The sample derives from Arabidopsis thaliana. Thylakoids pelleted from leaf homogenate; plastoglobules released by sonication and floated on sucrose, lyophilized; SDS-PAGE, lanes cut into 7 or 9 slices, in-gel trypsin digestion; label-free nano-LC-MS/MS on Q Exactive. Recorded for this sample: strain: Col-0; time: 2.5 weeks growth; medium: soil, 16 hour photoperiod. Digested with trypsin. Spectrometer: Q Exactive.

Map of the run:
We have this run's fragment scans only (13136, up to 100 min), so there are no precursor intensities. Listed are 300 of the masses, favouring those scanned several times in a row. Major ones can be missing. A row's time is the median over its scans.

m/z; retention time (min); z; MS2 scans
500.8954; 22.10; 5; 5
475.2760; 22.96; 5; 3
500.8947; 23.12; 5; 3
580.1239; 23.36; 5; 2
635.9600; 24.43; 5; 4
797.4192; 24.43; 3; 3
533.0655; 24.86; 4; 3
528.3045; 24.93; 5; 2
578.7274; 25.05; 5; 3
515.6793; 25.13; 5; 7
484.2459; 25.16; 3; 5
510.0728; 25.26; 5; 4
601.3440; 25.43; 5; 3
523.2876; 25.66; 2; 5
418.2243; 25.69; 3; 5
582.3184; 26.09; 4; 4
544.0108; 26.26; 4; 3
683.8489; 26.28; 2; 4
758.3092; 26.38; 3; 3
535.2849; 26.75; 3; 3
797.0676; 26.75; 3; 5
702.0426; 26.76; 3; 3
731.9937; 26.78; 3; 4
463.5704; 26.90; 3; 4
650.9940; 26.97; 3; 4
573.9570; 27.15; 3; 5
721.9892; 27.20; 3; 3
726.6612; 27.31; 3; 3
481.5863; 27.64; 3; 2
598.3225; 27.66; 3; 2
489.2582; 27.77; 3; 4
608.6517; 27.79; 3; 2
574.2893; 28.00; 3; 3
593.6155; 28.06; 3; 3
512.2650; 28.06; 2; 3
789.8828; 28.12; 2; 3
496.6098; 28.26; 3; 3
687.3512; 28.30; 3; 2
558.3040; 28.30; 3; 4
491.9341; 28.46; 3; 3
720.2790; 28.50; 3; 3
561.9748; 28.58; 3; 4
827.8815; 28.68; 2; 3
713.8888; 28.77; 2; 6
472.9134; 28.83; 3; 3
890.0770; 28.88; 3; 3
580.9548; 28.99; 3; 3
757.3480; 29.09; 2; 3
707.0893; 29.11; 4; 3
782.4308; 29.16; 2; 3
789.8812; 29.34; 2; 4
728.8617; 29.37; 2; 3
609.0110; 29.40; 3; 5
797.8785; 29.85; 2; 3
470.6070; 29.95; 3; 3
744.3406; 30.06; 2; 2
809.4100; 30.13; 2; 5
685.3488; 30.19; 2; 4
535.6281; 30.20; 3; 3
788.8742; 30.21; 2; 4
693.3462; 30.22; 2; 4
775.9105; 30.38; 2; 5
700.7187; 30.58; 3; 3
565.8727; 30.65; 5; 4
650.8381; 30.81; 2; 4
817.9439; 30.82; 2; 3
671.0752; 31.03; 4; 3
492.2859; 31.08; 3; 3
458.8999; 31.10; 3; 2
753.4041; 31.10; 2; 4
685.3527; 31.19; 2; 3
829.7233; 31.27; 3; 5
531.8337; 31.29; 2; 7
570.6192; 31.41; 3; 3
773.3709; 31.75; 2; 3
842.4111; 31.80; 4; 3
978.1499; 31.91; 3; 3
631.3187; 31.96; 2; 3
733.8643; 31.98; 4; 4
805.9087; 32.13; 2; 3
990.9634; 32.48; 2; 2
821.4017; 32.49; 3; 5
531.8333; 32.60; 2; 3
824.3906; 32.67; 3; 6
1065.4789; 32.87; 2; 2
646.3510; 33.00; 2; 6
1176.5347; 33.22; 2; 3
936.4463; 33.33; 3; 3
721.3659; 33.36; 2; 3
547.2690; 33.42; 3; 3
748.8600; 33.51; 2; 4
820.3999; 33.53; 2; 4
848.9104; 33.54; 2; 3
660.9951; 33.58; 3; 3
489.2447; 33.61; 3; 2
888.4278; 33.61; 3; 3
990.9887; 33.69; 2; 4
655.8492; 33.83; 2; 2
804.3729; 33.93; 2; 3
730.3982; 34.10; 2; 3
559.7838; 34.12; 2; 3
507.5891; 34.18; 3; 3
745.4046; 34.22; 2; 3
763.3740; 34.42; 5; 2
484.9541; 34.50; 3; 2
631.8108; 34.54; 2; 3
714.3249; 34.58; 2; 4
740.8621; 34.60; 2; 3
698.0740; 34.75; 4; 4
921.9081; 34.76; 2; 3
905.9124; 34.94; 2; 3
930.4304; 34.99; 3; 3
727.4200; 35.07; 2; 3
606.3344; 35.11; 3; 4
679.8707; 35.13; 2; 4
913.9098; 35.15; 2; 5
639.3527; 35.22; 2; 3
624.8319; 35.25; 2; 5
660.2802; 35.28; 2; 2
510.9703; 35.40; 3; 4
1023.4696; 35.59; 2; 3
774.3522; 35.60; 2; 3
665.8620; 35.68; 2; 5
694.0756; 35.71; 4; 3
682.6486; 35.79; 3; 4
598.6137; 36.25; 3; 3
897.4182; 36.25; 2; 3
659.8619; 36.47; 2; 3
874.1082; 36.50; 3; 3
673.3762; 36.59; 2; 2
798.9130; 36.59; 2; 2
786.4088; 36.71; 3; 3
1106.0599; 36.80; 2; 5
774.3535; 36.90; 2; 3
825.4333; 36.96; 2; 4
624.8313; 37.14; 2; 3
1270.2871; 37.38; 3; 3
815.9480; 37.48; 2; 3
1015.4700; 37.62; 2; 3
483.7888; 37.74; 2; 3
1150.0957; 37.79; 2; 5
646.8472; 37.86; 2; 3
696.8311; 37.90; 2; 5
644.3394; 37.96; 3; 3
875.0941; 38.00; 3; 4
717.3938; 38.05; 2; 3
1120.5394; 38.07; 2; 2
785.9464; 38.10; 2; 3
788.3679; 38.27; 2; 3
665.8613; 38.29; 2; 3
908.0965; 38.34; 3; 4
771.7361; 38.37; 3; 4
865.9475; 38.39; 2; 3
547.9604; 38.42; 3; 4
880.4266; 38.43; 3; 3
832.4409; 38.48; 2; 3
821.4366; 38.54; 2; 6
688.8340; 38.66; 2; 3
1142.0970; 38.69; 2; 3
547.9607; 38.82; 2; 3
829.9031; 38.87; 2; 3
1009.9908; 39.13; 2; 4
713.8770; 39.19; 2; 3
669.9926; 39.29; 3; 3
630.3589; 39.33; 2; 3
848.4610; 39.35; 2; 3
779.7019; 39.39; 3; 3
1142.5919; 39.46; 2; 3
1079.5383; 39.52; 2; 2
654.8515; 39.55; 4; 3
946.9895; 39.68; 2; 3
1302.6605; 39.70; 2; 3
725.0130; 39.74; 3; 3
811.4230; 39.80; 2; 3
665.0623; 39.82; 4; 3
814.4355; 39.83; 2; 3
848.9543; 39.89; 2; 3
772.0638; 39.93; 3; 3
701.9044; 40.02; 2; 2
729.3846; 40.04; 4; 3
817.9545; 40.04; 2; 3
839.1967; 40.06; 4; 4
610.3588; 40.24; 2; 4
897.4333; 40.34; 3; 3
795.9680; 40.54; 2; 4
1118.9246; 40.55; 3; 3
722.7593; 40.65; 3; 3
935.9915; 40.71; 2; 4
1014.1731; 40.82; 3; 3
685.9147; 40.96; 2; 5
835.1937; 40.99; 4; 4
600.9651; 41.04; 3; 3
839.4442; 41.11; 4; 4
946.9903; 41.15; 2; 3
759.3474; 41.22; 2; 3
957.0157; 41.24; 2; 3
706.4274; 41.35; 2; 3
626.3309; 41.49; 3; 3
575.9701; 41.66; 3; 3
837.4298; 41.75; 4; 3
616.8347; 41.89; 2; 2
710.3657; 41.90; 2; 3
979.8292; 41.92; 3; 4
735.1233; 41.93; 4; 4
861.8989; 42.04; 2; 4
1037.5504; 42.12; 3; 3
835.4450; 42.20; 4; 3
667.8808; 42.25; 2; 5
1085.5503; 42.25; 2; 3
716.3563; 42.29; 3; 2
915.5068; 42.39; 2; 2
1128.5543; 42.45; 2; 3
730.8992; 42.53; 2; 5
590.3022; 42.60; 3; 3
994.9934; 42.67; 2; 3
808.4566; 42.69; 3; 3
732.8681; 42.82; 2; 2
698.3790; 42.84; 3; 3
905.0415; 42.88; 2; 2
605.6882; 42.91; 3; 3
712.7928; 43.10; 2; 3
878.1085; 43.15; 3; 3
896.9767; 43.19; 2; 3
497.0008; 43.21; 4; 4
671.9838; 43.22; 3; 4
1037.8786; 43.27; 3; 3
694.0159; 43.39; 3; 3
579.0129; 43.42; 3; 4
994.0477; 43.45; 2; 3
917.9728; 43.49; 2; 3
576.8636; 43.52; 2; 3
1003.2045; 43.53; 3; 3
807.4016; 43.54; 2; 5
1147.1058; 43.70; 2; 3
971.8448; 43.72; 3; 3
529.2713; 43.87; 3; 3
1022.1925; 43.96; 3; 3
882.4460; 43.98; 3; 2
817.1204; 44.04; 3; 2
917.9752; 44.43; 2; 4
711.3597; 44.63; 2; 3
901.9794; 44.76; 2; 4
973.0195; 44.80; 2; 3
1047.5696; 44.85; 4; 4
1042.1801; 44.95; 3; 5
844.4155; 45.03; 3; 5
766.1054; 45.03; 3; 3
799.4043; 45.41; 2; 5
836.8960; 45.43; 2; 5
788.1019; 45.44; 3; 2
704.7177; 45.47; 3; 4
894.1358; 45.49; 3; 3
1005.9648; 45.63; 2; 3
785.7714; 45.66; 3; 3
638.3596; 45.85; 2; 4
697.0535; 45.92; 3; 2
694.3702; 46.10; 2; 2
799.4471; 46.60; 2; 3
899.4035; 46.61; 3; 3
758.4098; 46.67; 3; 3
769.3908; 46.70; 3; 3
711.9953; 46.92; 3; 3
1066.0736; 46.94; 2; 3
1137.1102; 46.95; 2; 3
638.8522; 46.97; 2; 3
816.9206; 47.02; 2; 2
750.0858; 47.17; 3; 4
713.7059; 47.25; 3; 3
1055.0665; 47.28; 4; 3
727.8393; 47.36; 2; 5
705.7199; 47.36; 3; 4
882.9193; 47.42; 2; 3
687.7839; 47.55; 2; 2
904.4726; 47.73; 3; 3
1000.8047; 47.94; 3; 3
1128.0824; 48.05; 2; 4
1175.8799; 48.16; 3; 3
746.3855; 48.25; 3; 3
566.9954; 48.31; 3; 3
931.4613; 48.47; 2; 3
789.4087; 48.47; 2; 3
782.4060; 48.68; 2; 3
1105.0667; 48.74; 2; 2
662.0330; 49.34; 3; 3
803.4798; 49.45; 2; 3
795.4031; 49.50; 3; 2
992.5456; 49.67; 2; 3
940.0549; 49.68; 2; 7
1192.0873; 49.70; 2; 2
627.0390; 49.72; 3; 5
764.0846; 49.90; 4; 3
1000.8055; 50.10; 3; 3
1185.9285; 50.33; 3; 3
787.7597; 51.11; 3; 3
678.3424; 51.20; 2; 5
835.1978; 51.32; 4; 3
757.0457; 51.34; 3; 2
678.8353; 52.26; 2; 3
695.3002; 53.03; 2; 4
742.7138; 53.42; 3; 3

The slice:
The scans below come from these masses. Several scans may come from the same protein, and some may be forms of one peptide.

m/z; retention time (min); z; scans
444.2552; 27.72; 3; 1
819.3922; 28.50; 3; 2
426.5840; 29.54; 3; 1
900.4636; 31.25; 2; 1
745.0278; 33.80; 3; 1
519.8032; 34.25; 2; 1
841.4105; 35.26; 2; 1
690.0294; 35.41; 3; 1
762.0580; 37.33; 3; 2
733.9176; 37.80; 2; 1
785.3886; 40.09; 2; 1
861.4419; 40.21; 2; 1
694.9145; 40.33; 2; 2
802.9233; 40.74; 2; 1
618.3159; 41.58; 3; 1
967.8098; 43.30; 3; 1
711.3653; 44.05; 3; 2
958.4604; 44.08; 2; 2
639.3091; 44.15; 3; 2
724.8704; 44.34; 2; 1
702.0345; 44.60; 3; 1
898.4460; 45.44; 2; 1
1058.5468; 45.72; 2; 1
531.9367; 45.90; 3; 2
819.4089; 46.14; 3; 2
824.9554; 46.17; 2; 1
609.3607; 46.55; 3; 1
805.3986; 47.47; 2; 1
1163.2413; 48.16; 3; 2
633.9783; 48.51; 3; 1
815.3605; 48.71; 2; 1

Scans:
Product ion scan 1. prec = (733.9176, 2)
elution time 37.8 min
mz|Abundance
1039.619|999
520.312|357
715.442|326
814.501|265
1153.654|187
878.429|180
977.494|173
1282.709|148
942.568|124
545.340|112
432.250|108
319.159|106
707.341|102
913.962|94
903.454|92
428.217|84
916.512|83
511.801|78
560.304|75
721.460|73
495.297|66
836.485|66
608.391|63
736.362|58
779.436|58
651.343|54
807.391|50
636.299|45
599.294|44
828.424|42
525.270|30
Sequences that fit:
* IAENPQVVALLDGK 99%
From: Allene oxide synthase, chloroplastic (CYP74A, Q96242)
Marked peaks: y3 = 319.159, b4 = 428.217, y4 = 432.250, internal PQVVA = 495.297, y10-NH3 2+ = 511.801, y10 2+ = 520.312, b5 = 525.270, y5 = 545.340, b6-NH3 = 636.299, y7 = 715.442, y8 = 814.501, y9 = 942.568, y10 = 1039.619, y11 = 1153.654, y12 = 1282.709

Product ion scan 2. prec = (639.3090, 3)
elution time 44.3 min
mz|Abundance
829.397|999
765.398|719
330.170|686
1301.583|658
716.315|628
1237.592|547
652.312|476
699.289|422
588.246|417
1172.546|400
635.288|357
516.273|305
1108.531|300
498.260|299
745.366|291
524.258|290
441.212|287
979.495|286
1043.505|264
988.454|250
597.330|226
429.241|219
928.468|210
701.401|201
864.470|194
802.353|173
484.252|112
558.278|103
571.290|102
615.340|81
Sequences that fit:
* SVSELVEEDVLQM(ox)FM(ox)K 99%
From: Uncharacterized protein (AXX17_At5g21660, A0A178UPC8)
Marked peaks: internal SEL = 330.170, y3 = 441.212, b5-H2O = 498.260, b5 = 516.273, y4-CH4SO = 524.258, y4 = 588.246, b6-H2O = 597.330, b6 = 615.340, y5-CH4SO = 652.312, y5-NH3 = 699.289, y5 = 716.315, y6-CH4SO = 765.398, y6 = 829.397, y7-CH4SO = 864.470, y7 = 928.468, y8-CH4SO = 979.495, b9 = 988.454, y8 = 1043.505, y9 = 1172.546, y10-CH4SO = 1237.592, y10 = 1301.583

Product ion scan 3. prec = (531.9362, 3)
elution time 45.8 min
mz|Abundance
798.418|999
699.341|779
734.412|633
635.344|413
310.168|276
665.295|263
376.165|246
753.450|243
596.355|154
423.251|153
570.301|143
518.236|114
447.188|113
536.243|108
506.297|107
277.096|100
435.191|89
Sequences that fit:
* FASFETIVEM(ox)IYK 90%
From: Mitochondrial phosphate carrier protein 3, mitochondrial (MPT3, Q9FMU6)
Marked peaks: internal ASFE = 435.191, y4-CH4SO = 506.297, y4 = 570.301, y5-CH4SO = 635.344, b6-H2O = 665.295, y5 = 699.341, y6-CH4SO = 734.412, y6 = 798.418

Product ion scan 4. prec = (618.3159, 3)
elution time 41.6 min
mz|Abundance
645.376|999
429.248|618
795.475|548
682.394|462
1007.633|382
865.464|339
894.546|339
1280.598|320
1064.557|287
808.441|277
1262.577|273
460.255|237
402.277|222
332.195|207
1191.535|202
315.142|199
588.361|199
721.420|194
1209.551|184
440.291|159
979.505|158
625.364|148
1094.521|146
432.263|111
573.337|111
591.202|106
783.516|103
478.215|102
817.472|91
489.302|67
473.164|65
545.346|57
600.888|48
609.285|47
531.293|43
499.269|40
Sequences that fit:
* AFIAGIADDNGYGWAIAK 99%
From: Enoyl-[acyl-carrier-protein] reductase [NADH], chloroplastic (MOD1, Q9SLA8)
Marked peaks: b3 = 332.195, y4 = 402.277, a5 = 432.263, b5 = 460.255, a6 = 545.346, b6 = 573.337, y5 = 588.361, y6 = 645.376, y7 = 808.441, y8 = 865.464, y9 = 979.505, y10 = 1094.521, b12-NH3 = 1191.535, y11 = 1209.551, y12-H2O = 1262.577, y12 = 1280.598

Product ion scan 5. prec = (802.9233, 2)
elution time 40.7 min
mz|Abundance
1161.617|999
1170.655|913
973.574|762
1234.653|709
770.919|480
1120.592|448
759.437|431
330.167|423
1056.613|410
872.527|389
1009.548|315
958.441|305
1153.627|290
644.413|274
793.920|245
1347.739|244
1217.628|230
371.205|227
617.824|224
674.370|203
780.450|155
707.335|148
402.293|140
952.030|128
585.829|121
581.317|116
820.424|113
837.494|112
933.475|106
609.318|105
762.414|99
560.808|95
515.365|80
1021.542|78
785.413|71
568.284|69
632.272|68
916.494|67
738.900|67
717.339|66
Sequences that fit:
* (ac)-SGALNM(ox)TLDEIVKR 99%
From: THO complex subunit 4D (ALY4, Q6NQ72)
Marked peaks: internal TLD = 330.167, y4 = 515.365, y9 2+ = 560.808, y10-CH4SO 2+ = 585.829, y10-NH3 2+ = 609.318, y10 2+ = 617.824, b6 = 632.272, y5 = 644.413, y11 2+ = 674.370, y6 = 759.437, precursor-CH4SO 2+ = 770.919, precursor-H2O 2+ = 793.920, y7 = 872.527, y8 = 973.574, y9-CH4SO = 1056.613, y9 = 1120.592, y10-CH4SO = 1170.655, y10-NH3 = 1217.628, y10 = 1234.653, y11 = 1347.739

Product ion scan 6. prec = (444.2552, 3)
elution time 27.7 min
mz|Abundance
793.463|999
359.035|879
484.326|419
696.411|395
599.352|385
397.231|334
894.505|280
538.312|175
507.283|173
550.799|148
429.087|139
Sequences that fit:
* IVSHTPPDLVPR 90%
From: Heterodimeric geranylgeranyl pyrophosphate synthase small subunit, chloroplastic (GGR, Q39108)
Marked peaks: y7 2+ = 397.231, y4 = 484.326, y9-H2O 2+ = 507.283, y10-H2O 2+ = 550.799, y5 = 599.352, y6 = 696.411, y7 = 793.463, y8 = 894.505

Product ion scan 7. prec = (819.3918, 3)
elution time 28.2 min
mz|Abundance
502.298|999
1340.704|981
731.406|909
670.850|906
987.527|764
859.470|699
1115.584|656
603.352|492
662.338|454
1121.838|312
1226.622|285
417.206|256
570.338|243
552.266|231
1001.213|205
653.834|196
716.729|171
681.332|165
Sequences that fit:
* STDLYTSSSSSPQQQQQTP(ox)TIR 35%
From: ER membrane protein complex subunit 10 (At1g65270, A0A654EWV8), if the peptide is right
Marked peaks: b4 = 417.206, y4 = 502.298, y5 = 603.352, y11-NH3 2+ = 662.338, y11 2+ = 670.850, y6 = 731.406, y7 = 859.470, y8 = 987.527, y9 = 1115.584, y10-NH3 = 1226.622, y11 = 1340.704

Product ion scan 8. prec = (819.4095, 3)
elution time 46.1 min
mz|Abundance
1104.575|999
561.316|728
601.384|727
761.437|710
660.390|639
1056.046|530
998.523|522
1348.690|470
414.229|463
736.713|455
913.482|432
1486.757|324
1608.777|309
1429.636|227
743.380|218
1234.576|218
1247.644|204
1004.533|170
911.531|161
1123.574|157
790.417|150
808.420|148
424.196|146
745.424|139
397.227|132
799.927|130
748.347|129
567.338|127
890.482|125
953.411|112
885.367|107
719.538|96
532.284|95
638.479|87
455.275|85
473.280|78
Sequences that fit:
* IATVLM(ox)YLSDVDDGGETVFPAAR 90%
From: Prolyl 4-hydroxylase 5 (P4H5, Q24JN5)
Marked peaks: y4-NH3 = 397.227, internal LM(ox)Y = 424.196, y5 = 561.316, y6 = 660.390, y7 = 761.437, b7-H2O = 790.417, b7 = 808.420, y8 = 890.482, y10 = 1004.533, b10 = 1123.574, y12 = 1234.576

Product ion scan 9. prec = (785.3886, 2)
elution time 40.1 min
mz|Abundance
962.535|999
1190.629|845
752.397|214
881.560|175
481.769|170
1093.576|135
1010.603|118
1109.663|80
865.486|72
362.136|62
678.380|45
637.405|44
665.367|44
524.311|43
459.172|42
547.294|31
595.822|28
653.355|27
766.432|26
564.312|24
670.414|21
Sequences that fit:
* YSEPMPLSTELFR 99%
From: Uncharacterized methyltransferase At1g78140, chloroplastic (At1g78140, Q8LBV4)
Marked peaks: b3-H2O = 362.136, y8 2+ = 481.769, y9 2+ = 547.294, y4 = 564.312, y10 2+ = 595.822, y5 = 665.367, y6 = 752.397, y7 = 865.486, y8 = 962.535, y9 = 1093.576, y10 = 1190.629

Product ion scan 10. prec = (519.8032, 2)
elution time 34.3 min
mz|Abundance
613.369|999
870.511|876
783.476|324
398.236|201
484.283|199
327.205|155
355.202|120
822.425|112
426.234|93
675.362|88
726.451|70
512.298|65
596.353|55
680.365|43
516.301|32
Sequences that fit:
* APSGLPIDLR 99%
From: Enoyl-[acyl-carrier-protein] reductase [NADH], chloroplastic (MOD1, Q9SLA8)
Marked peaks: b5 = 426.234, y9 2+ = 484.283, y5 = 613.369, y6 = 726.451, y7 = 783.476, y8 = 870.511

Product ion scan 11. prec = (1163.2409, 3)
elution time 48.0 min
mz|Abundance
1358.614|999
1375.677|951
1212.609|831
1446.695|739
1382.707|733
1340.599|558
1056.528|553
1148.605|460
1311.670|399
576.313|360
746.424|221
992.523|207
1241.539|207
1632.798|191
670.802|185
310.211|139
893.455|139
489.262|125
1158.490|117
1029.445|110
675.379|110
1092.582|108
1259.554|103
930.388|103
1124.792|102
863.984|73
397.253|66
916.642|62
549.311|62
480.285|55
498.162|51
Sequences that fit:
* AVDQNSEGEVETVPIVSTSVAYGVYM(ox)AVSSNLR 90%
From: Protein RETICULATA-RELATED 4, chloroplastic (RER4, Q94CJ5)
Marked peaks: y5 = 576.313, y6 = 675.379, y7 = 746.424, y8 = 893.455, b9 = 930.388, y9-CH4SO = 992.523, b10 = 1029.445, y9 = 1056.528, y11-CH4SO = 1148.605, b11 = 1158.490, y11 = 1212.609, b12-H2O = 1241.539, b12 = 1259.554, y12-CH4SO = 1311.670, b13-H2O = 1340.599, b13 = 1358.614, y12 = 1375.677, y13-CH4SO = 1382.707, y13 = 1446.695, y15 = 1632.798

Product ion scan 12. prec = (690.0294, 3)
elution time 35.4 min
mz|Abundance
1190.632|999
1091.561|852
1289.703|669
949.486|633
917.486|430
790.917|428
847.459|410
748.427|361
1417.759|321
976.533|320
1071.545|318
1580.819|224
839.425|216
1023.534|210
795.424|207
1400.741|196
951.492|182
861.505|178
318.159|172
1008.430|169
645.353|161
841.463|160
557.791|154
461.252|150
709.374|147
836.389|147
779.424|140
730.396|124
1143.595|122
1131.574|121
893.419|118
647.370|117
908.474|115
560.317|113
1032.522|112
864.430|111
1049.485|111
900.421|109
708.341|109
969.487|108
Sequences that fit:
* AVGM(ox)LYQVVDDITEDKKK 99%
From: Heterodimeric geranylgeranyl pyrophosphate synthase small subunit, chloroplastic (GGR, Q39108)
Marked peaks: y11 2+ = 645.353, y5 = 647.370, y12 2+ = 709.374, y6 = 748.427, y13 2+ = 790.917, y14 2+ = 847.459, y7 = 861.505, y16-CH4SO 2+ = 917.486, y16 2+ = 949.486, y8 = 976.533, y9 = 1091.561, y10 = 1190.632, y11 = 1289.703, y12-NH3 = 1400.741, y12 = 1417.759, y13 = 1580.819

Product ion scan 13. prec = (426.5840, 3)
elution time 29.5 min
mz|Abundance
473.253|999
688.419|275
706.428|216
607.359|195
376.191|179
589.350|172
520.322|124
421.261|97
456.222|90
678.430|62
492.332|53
Sequences that fit:
* GILHVSVVPSNR 99%
From: glucose-6-phosphate 1-epimerase (At4g25900, Q9SVZ5)
Marked peaks: y3 = 376.191, b4 = 421.261, y4-NH3 = 456.222, y4 = 473.253, a5 = 492.332, b5 = 520.322, b6-H2O = 589.350, b6 = 607.359, a7 = 678.430, b7-H2O = 688.419, b7 = 706.428

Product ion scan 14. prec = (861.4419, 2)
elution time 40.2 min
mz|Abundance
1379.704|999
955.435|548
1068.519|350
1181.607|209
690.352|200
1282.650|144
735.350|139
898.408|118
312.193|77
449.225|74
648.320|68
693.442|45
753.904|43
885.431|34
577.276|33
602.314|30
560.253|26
Sequences that fit:
* GWVPTLLGYSAQGAC(pam)K 70%
From: Mitochondrial phosphate carrier protein 3, mitochondrial (MPT3, Q9FMU6), if the peptide is right
Marked peaks: internal PTL = 312.193, y4 = 449.225, y5-NH3 = 560.253, y5 = 577.276, y6 = 648.320, y13 2+ = 690.352, y7 = 735.350, y8 = 898.408, y9 = 955.435, y10 = 1068.519, y11 = 1181.607, y12 = 1282.650, y13 = 1379.704

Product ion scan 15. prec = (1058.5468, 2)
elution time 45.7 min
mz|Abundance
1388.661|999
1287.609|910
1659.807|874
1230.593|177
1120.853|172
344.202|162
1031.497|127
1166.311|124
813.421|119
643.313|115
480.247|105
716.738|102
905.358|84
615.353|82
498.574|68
Sequences that fit:
* IVMIGTLTGAQW(diox)GLYDAFK 90%
From: Mitochondrial phosphate carrier protein 3, mitochondrial (MPT3, Q9FMU6)
Marked peaks: b3 = 344.202, y4 = 480.247, b6 = 615.353, y5 = 643.313, y7 = 813.421, y8 = 1031.497, y10 = 1230.593, y11 = 1287.609, y12 = 1388.661, y15 = 1659.807

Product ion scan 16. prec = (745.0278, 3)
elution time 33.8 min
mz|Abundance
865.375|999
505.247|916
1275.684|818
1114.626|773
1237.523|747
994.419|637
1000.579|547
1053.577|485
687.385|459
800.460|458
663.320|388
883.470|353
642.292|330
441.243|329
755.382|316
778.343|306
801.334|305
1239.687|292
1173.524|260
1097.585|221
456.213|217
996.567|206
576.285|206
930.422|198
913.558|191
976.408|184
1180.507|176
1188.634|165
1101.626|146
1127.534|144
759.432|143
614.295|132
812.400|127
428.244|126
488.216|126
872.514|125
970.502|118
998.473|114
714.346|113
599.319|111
Sequences that fit:
* LKPTQEWIGWESDSAPM(ox)NK 99%
From: Uncharacterized protein (AXX17_At5g21660, A0A178UPC8)
Marked peaks: internal PTQE = 456.213, y4-NH3 = 488.216, y4 = 505.247, y5 = 576.285, y6-CH4SO = 599.319, internal PTQEW = 642.292, y6 = 663.320, y7-CH4SO = 714.346, y7 = 778.343, y8 = 865.375, b7 = 883.470, y9-CH4SO = 930.422, y9-H2O = 976.408, y9 = 994.419, b8 = 996.567, b9 = 1053.577, y11-CH4SO = 1173.524, y10 = 1180.507, y11 = 1237.523
Likely co-fragmented peptide: SSTVNSLIGEQVVR/2 at m/z 744.91, with y6 = 687.385, y8 = 913.558, y9 = 1000.579, y10 = 1114.626

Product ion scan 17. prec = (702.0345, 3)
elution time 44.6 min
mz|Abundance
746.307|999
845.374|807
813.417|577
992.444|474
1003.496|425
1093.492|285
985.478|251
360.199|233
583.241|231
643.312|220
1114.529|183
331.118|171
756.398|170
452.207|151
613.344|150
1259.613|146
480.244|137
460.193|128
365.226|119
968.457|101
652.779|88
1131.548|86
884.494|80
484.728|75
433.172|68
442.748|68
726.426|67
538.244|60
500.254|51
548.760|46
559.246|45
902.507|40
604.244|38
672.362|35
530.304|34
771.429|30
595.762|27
Against scan 15, the neutral mass is about 12.00 Da lighter. Recurring here: scan 15's y4, y5 and y7.
Sequences that fit:
* IVM(ox)IGTLTGAQW(kyn)GLYDAFK 90%
From: Mitochondrial phosphate carrier protein 3, mitochondrial (MPT3, Q9FMU6)
Marked peaks: b3 = 360.199, y4 = 480.244, b5 = 530.304, b6-H2O = 613.344, y5 = 643.312, b7-H2O = 726.426, y6 = 756.398, y7 = 813.417, b9-H2O = 884.494, b9 = 902.507, y8-H2O = 985.478, y8 = 1003.496, y9-NH3 = 1114.529, y9 = 1131.548, y11 = 1259.613

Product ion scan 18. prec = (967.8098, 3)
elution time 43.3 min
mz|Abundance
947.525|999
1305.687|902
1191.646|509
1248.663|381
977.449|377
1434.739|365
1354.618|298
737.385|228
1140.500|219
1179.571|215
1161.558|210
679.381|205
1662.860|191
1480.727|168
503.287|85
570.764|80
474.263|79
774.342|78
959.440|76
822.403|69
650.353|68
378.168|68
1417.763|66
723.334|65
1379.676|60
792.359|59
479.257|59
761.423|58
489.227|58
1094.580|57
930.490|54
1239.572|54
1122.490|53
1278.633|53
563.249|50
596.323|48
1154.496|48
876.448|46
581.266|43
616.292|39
Sequences that fit:
* TVGSTGM(ox)AAGQYVDLEGGPFPLSFVQEK 99%
From: Heterodimeric geranylgeranyl pyrophosphate synthase small subunit, chloroplastic (GGR, Q39108)
Marked peaks: internal YVD = 378.168, y8 2+ = 474.263, y4 = 503.287, y10 2+ = 596.323, y5 = 650.353, y6 = 737.385, b9-H2O = 774.342, b9 = 792.359, y8-NH3 = 930.490, y8 = 947.525, b11-H2O = 959.440, b11 = 977.449, y9 = 1094.580, b12-H2O = 1122.490, b12 = 1140.500, y10 = 1191.646, b13 = 1239.572, y11 = 1248.663, y12 = 1305.687, b14 = 1354.618, y13 = 1434.739, y15 = 1662.860

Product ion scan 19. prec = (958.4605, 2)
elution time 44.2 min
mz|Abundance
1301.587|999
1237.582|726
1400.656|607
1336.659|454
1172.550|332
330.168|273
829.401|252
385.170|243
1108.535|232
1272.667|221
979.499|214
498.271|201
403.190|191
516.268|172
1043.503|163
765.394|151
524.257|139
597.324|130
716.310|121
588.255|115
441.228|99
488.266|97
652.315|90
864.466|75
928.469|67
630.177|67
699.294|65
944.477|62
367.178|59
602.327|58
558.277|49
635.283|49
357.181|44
Same neutral mass as scan 2, at another charge and at about the same time. The peaks in common include that scan's b5, y4, y5, y6, y7, y8, y9 and y10.
Sequences that fit:
* SVSELVEEDVLQM(ox)FM(ox)K 99%
From: Uncharacterized protein (AXX17_At5g21660, A0A178UPC8)
Marked peaks: internal SEL = 330.168, b4-H2O = 385.170, b4 = 403.190, y3 = 441.228, b5 = 516.268, y4-CH4SO = 524.257, y4 = 588.255, b6-H2O = 597.324, y5-CH4SO = 652.315, y5-NH3 = 699.294, y5 = 716.310, y6 = 829.401, y7-CH4SO = 864.466, y7 = 928.469, y8-CH4SO = 979.499, y8 = 1043.503, y9 = 1172.550, y10-CH4SO = 1237.582, y10 = 1301.587, y11-CH4SO = 1336.659, y11 = 1400.656

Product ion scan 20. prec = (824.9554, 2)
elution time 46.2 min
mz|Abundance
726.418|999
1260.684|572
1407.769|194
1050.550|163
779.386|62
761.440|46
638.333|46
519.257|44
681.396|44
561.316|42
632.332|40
Sequences that fit:
* LQFPIASIFLDEQK 90%
From: Subtilisin-like protease SBT4.1 (SBT4.1, F4IG09)
Marked peaks: y5 = 632.332, y6 = 779.386, y9 = 1050.550, y11 = 1260.684, y12 = 1407.769

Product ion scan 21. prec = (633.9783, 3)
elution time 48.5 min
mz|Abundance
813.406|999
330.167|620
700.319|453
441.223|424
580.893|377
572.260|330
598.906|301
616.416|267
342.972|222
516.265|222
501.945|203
Compared with scan 2, the neutral mass is about 15.99 Da lighter. The peaks in common include scan 2's b5 and y3. Shifted by that mass: that scan's y4 to 572.260, y5 to 700.319, y6 to 813.406.
Sequences that fit:
* SVSELVEEDVLQMFM(ox)K 80%
* SVSELVEEDVLQM(ox)FMK 10%
From: Uncharacterized protein (AXX17_At5g21660, A0A178UPC8)
Marked peaks for the leading candidate: internal SEL = 330.167, y3 = 441.223, b5 = 516.265, y4 = 572.260, y5 = 700.319, y6 = 813.406

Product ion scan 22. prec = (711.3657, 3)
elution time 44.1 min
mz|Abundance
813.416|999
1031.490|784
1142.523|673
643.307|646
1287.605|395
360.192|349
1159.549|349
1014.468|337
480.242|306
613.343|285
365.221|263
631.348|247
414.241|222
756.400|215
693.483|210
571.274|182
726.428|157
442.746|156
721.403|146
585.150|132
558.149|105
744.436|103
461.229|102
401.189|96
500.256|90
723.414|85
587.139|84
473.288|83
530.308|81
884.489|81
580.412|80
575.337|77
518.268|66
Against scan 15, the neutral mass is about 16.00 Da heavier. The peaks in common include that scan's y4, y5, y7, y8 and y11. Moved by the same mass: that scan's b3 to 360.192, b6 to 631.348.
Sequences that fit:
* IVM(ox)IGTLTGAQW(diox)GLYDAFK 90%
From: Mitochondrial phosphate carrier protein 3, mitochondrial (MPT3, Q9FMU6)
Marked peaks: b3 = 360.192, y3 = 365.221, b4 = 473.288, y4 = 480.242, b5 = 530.308, y9-H2O 2+ = 571.274, b6-H2O = 613.343, b6 = 631.348, y5 = 643.307, b7-H2O = 726.428, b7 = 744.436, y6 = 756.400, y7 = 813.416, b9-H2O = 884.489, y8-NH3 = 1014.468, y8 = 1031.490, y9-NH3 = 1142.523, y9 = 1159.549, y11 = 1287.605

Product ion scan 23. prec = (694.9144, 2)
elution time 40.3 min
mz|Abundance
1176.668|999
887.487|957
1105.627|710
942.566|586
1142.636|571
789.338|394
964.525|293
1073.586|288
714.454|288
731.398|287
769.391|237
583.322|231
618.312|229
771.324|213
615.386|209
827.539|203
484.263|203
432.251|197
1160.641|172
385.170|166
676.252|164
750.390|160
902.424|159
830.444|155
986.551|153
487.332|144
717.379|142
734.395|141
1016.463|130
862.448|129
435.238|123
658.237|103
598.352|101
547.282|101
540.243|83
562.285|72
Sequences that fit:
* VLAYDLVQGALVK 99%
From: hypothetical protein (AN1_LOCUS17585, A0A654FMQ8)
Marked peaks: b5 = 562.285, y6-NH3 = 598.352, y6 = 615.386, y7 = 714.454, y8 = 827.539, y9 = 942.566, y10 = 1105.627, y11 = 1176.668

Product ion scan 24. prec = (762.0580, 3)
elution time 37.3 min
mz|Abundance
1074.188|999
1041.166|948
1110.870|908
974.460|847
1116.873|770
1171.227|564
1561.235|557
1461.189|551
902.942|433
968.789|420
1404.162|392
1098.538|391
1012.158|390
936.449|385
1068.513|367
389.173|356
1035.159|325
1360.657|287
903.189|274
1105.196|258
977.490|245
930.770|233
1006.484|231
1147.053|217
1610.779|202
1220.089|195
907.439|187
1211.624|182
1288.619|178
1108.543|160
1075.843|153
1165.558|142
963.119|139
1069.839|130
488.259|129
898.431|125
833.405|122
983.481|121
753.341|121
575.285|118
Sequences that fit: unassigned

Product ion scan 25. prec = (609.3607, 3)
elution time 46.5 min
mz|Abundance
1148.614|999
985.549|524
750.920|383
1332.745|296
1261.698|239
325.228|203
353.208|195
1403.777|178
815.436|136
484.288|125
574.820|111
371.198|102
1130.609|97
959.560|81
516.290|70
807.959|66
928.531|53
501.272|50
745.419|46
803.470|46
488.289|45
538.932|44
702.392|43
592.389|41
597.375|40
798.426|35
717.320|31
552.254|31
Sequences that fit:
* LVIPAAIYGLW(diox)ILSHK 90%
From: Uncharacterized protein (AXX17_At5g21660, A0A178UPC8)
Marked peaks: y4 = 484.288, y5 = 597.375, y12 2+ = 702.392, y13 2+ = 750.920, y6-NH3 = 798.426, y6 = 815.436, y7 = 928.531, y8 = 985.549, y9-H2O = 1130.609, y9 = 1148.614, y10 = 1261.698, y11 = 1332.745, y12 = 1403.777

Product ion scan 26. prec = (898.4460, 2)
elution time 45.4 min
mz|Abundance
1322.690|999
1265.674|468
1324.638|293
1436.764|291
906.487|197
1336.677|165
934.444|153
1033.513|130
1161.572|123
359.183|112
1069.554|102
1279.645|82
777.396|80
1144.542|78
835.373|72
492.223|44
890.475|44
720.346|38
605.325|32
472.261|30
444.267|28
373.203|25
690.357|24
Sequences that fit:
* AVGMLYQVVDDITEDK 99%
From: Heterodimeric geranylgeranyl pyrophosphate synthase small subunit, chloroplastic (GGR, Q39108)
Marked peaks: a5 = 444.267, b5 = 472.261, y6 = 720.346, y7 = 835.373, y8 = 934.444, y9 = 1033.513, y10-NH3 = 1144.542, y10 = 1161.572, y11 = 1324.638

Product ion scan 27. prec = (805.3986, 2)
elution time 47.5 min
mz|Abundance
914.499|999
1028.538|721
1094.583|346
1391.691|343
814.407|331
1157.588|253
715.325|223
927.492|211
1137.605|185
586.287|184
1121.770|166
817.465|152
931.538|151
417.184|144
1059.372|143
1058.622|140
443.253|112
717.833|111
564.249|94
Relative to scan 3, the neutral mass is about 16.00 Da heavier. Moved by the same mass: scan 3's y4 to 586.287, y5 to 715.325, y6 to 814.407.
Sequences that fit:
* FASFETIVEM(diox)IYK 85%
From: Mitochondrial phosphate carrier protein 3, mitochondrial (MPT3, Q9FMU6)
Marked peaks: internal ETIV = 443.253, b5-H2O = 564.249, y4 = 586.287, y5 = 715.325, y6 = 814.407, y7 = 927.492, y8 = 1028.538, y9 = 1157.588, y11 = 1391.691

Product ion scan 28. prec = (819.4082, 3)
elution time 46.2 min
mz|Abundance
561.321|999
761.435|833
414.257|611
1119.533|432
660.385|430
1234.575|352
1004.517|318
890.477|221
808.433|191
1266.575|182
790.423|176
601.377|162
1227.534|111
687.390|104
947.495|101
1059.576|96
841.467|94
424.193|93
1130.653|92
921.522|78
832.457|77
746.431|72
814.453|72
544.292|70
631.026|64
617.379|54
Same precursor as scan 8 and at about the same time. Recurring here: scan 8's b7, y5, y6, y7, y8, y10 and y12.
Sequences that fit:
* IATVLM(ox)YLSDVDDGGETVFPAAR 90%
From: Prolyl 4-hydroxylase 5 (P4H5, Q24JN5)
Marked peaks: internal LM(ox)Y = 424.193, y5-NH3 = 544.292, y5 = 561.321, y6 = 660.385, y7 = 761.435, b7-H2O = 790.423, b7 = 808.433, y8 = 890.477, b8 = 921.522, y9 = 947.495, y10 = 1004.517, b10-CH4SO = 1059.576, y11 = 1119.533, y12 = 1234.575

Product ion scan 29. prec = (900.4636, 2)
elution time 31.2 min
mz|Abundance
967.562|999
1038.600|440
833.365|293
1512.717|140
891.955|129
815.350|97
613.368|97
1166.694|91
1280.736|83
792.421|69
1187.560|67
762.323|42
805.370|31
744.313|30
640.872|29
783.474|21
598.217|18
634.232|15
Against scan 10, this peptide measures about 761.32 Da heavier. Recurring here: that scan's y5 and y7. Moved by the same mass: that scan's b5 to 1187.560 (b12 here).
Sequences that fit:
* SESSENKAPSGLPIDLR 99%
From: Enoyl-[acyl-carrier-protein] reductase [NADH], chloroplastic (MOD1, Q9SLA8)
Marked peaks: y5 = 613.368, b6 = 634.232, y12 2+ = 640.872, b7-H2O = 744.313, b7 = 762.323, y7 = 783.474, y15 2+ = 792.421, a8 = 805.370, b8-H2O = 815.350, b8 = 833.365, precursor-NH3 2+ = 891.955, y9 = 967.562, y10 = 1038.600, y11 = 1166.694, b12 = 1187.560, y12 = 1280.736, b15 = 1512.717

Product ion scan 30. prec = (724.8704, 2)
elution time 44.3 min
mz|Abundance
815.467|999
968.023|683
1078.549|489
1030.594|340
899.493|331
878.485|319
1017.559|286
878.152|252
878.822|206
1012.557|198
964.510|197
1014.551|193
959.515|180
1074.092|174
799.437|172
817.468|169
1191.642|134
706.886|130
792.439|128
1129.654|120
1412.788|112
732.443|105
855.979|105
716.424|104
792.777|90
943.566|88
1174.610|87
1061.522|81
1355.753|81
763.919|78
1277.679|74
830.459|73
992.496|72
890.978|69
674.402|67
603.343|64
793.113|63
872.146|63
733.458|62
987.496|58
Relative to scan 5, the neutral mass is about 156.11 Da lighter. Moved by the same mass: that scan's y6 to 603.343 (y5 here), y7 to 716.424 (y6 here), y8 to 817.468 (y7 here), y10 to 1078.549 (y9 here), y11 to 1191.642 (y10 here).
Sequences that fit:
* (ac)-SGALNM(ox)TLDEIVK 99%
From: THO complex subunit 4D (ALY4, Q6NQ72)
Marked peaks: y5 = 603.343, y6 = 716.424, y7 = 817.468, y8 = 964.510, y9-CH4SO = 1014.551, y9-NH3 = 1061.522, y9 = 1078.549, y10-NH3 = 1174.610, y10 = 1191.642

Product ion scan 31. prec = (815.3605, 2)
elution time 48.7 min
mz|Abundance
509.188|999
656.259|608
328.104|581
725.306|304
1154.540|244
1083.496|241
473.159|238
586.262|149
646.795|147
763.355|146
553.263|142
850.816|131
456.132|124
Sequences that fit:
* DNQDLQFIFPDDY 90%
From: Uncharacterized protein (AXX17_At5g21660, A0A178UPC8)
Marked peaks: b4-NH3 = 456.132, b4 = 473.159, y4 = 509.188, y5 = 656.259
Likely co-fragmented peptide: LYSIASSAIGDFGDSK/2 at m/z 815.90, with y5 = 553.263, y7 = 725.306, y11 = 1083.496, y12 = 1154.540

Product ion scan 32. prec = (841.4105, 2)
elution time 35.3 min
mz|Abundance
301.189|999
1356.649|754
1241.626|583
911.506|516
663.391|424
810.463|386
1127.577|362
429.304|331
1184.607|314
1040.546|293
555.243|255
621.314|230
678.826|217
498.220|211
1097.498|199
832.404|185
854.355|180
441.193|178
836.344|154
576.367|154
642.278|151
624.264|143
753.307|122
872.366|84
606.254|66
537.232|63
Sequences that fit: not identified

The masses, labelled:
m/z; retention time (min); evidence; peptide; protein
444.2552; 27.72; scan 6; IVSHTPPDLVPR; GGR
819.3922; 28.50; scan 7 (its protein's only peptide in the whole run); STDLYTSSSSSPQQQQQTP(ox)TIR (only a guess); ER membrane protein complex subunit 10 (A0A654EWV8), if the peptide is right (rests on one peptide)
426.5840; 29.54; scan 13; GILHVSVVPSNR; glucose-6-phosphate 1-epimerase (Q9SVZ5)
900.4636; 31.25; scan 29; SESSENKAPSGLPIDLR; MOD1
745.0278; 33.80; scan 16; LKPTQEWIGWESDSAPM(ox)NK; Uncharacterized protein (A0A178UPC8)
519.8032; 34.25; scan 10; APSGLPIDLR; MOD1
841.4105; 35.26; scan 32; unknown; -
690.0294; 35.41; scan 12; AVGM(ox)LYQVVDDITEDKKK; GGR
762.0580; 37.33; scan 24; unknown; -
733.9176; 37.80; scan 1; IAENPQVVALLDGK; CYP74A
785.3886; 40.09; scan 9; YSEPMPLSTELFR; At1g78140
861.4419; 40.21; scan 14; GWVPTLLGYSAQGAC(pam)K (uncertain); MPT3, if the peptide is right
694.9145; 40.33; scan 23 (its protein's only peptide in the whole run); VLAYDLVQGALVK; hypothetical protein (A0A654FMQ8) (rests on one peptide)
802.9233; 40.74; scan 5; (ac)-SGALNM(ox)TLDEIVKR; ALY4
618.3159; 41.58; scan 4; AFIAGIADDNGYGWAIAK; MOD1
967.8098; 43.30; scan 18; TVGSTGM(ox)AAGQYVDLEGGPFPLSFVQEK; GGR
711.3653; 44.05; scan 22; IVM(ox)IGTLTGAQW(diox)GLYDAFK; MPT3
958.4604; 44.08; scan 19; SVSELVEEDVLQM(ox)FM(ox)K; Uncharacterized protein (A0A178UPC8)
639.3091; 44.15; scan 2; SVSELVEEDVLQM(ox)FM(ox)K; Uncharacterized protein (A0A178UPC8)
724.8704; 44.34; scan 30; (ac)-SGALNM(ox)TLDEIVK; ALY4
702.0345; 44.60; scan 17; IVM(ox)IGTLTGAQW(kyn)GLYDAFK; MPT3
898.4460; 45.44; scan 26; AVGMLYQVVDDITEDK; GGR
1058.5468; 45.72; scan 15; IVMIGTLTGAQW(diox)GLYDAFK; MPT3
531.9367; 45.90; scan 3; FASFETIVEM(ox)IYK; MPT3
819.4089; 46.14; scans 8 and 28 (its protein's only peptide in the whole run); IATVLM(ox)YLSDVDDGGETVFPAAR; P4H5 (rests on one peptide)
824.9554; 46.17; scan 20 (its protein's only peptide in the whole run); LQFPIASIFLDEQK; SBT4.1 (rests on one peptide)
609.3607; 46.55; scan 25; LVIPAAIYGLW(diox)ILSHK; Uncharacterized protein (A0A178UPC8)
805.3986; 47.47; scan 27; FASFETIVEM(diox)IYK; MPT3
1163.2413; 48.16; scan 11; AVDQNSEGEVETVPIVSTSVAYGVYM(ox)AVSSNLR; RER4
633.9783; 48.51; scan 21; SVSELVEEDVLQMFM(ox)K (site uncertain); Uncharacterized protein (A0A178UPC8)
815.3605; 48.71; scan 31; DNQDLQFIFPDDY; Uncharacterized protein (A0A178UPC8)

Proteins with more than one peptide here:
- Scans 2, 16, 19, 21, 25 and 31: 4 peptides of Uncharacterized protein (AXX17_At5g21660, A0A178UPC8). These scans cover residues 50-65, 125-143, 264-279 and 311-323 of its 323 residues.
- Scans 3, 15, 17, 22 and 27: 2 peptides of Mitochondrial phosphate carrier protein 3, mitochondrial (MPT3, Q9FMU6). These scans cover residues 248-260 and 333-351 of its 375 residues. Scan 14 may belong here too.
- Scans 4, 10 and 29: 3 peptides of Enoyl-[acyl-carrier-protein] reductase [NADH], chloroplastic (MOD1, Q9SLA8). These scans cover residues 77-93 and 97-114 of its 390 residues.
- Scans 5 and 30: 2 peptides of THO complex subunit 4D (ALY4, Q6NQ72). These scans cover residues 2-15 of its 288 residues.
- Scans 6, 12, 18 and 26: 4 peptides of Heterodimeric geranylgeranyl pyrophosphate synthase small subunit, chloroplastic (GGR, Q39108). These scans cover residues 168-179, 192-219 and 252-269 of its 326 residues.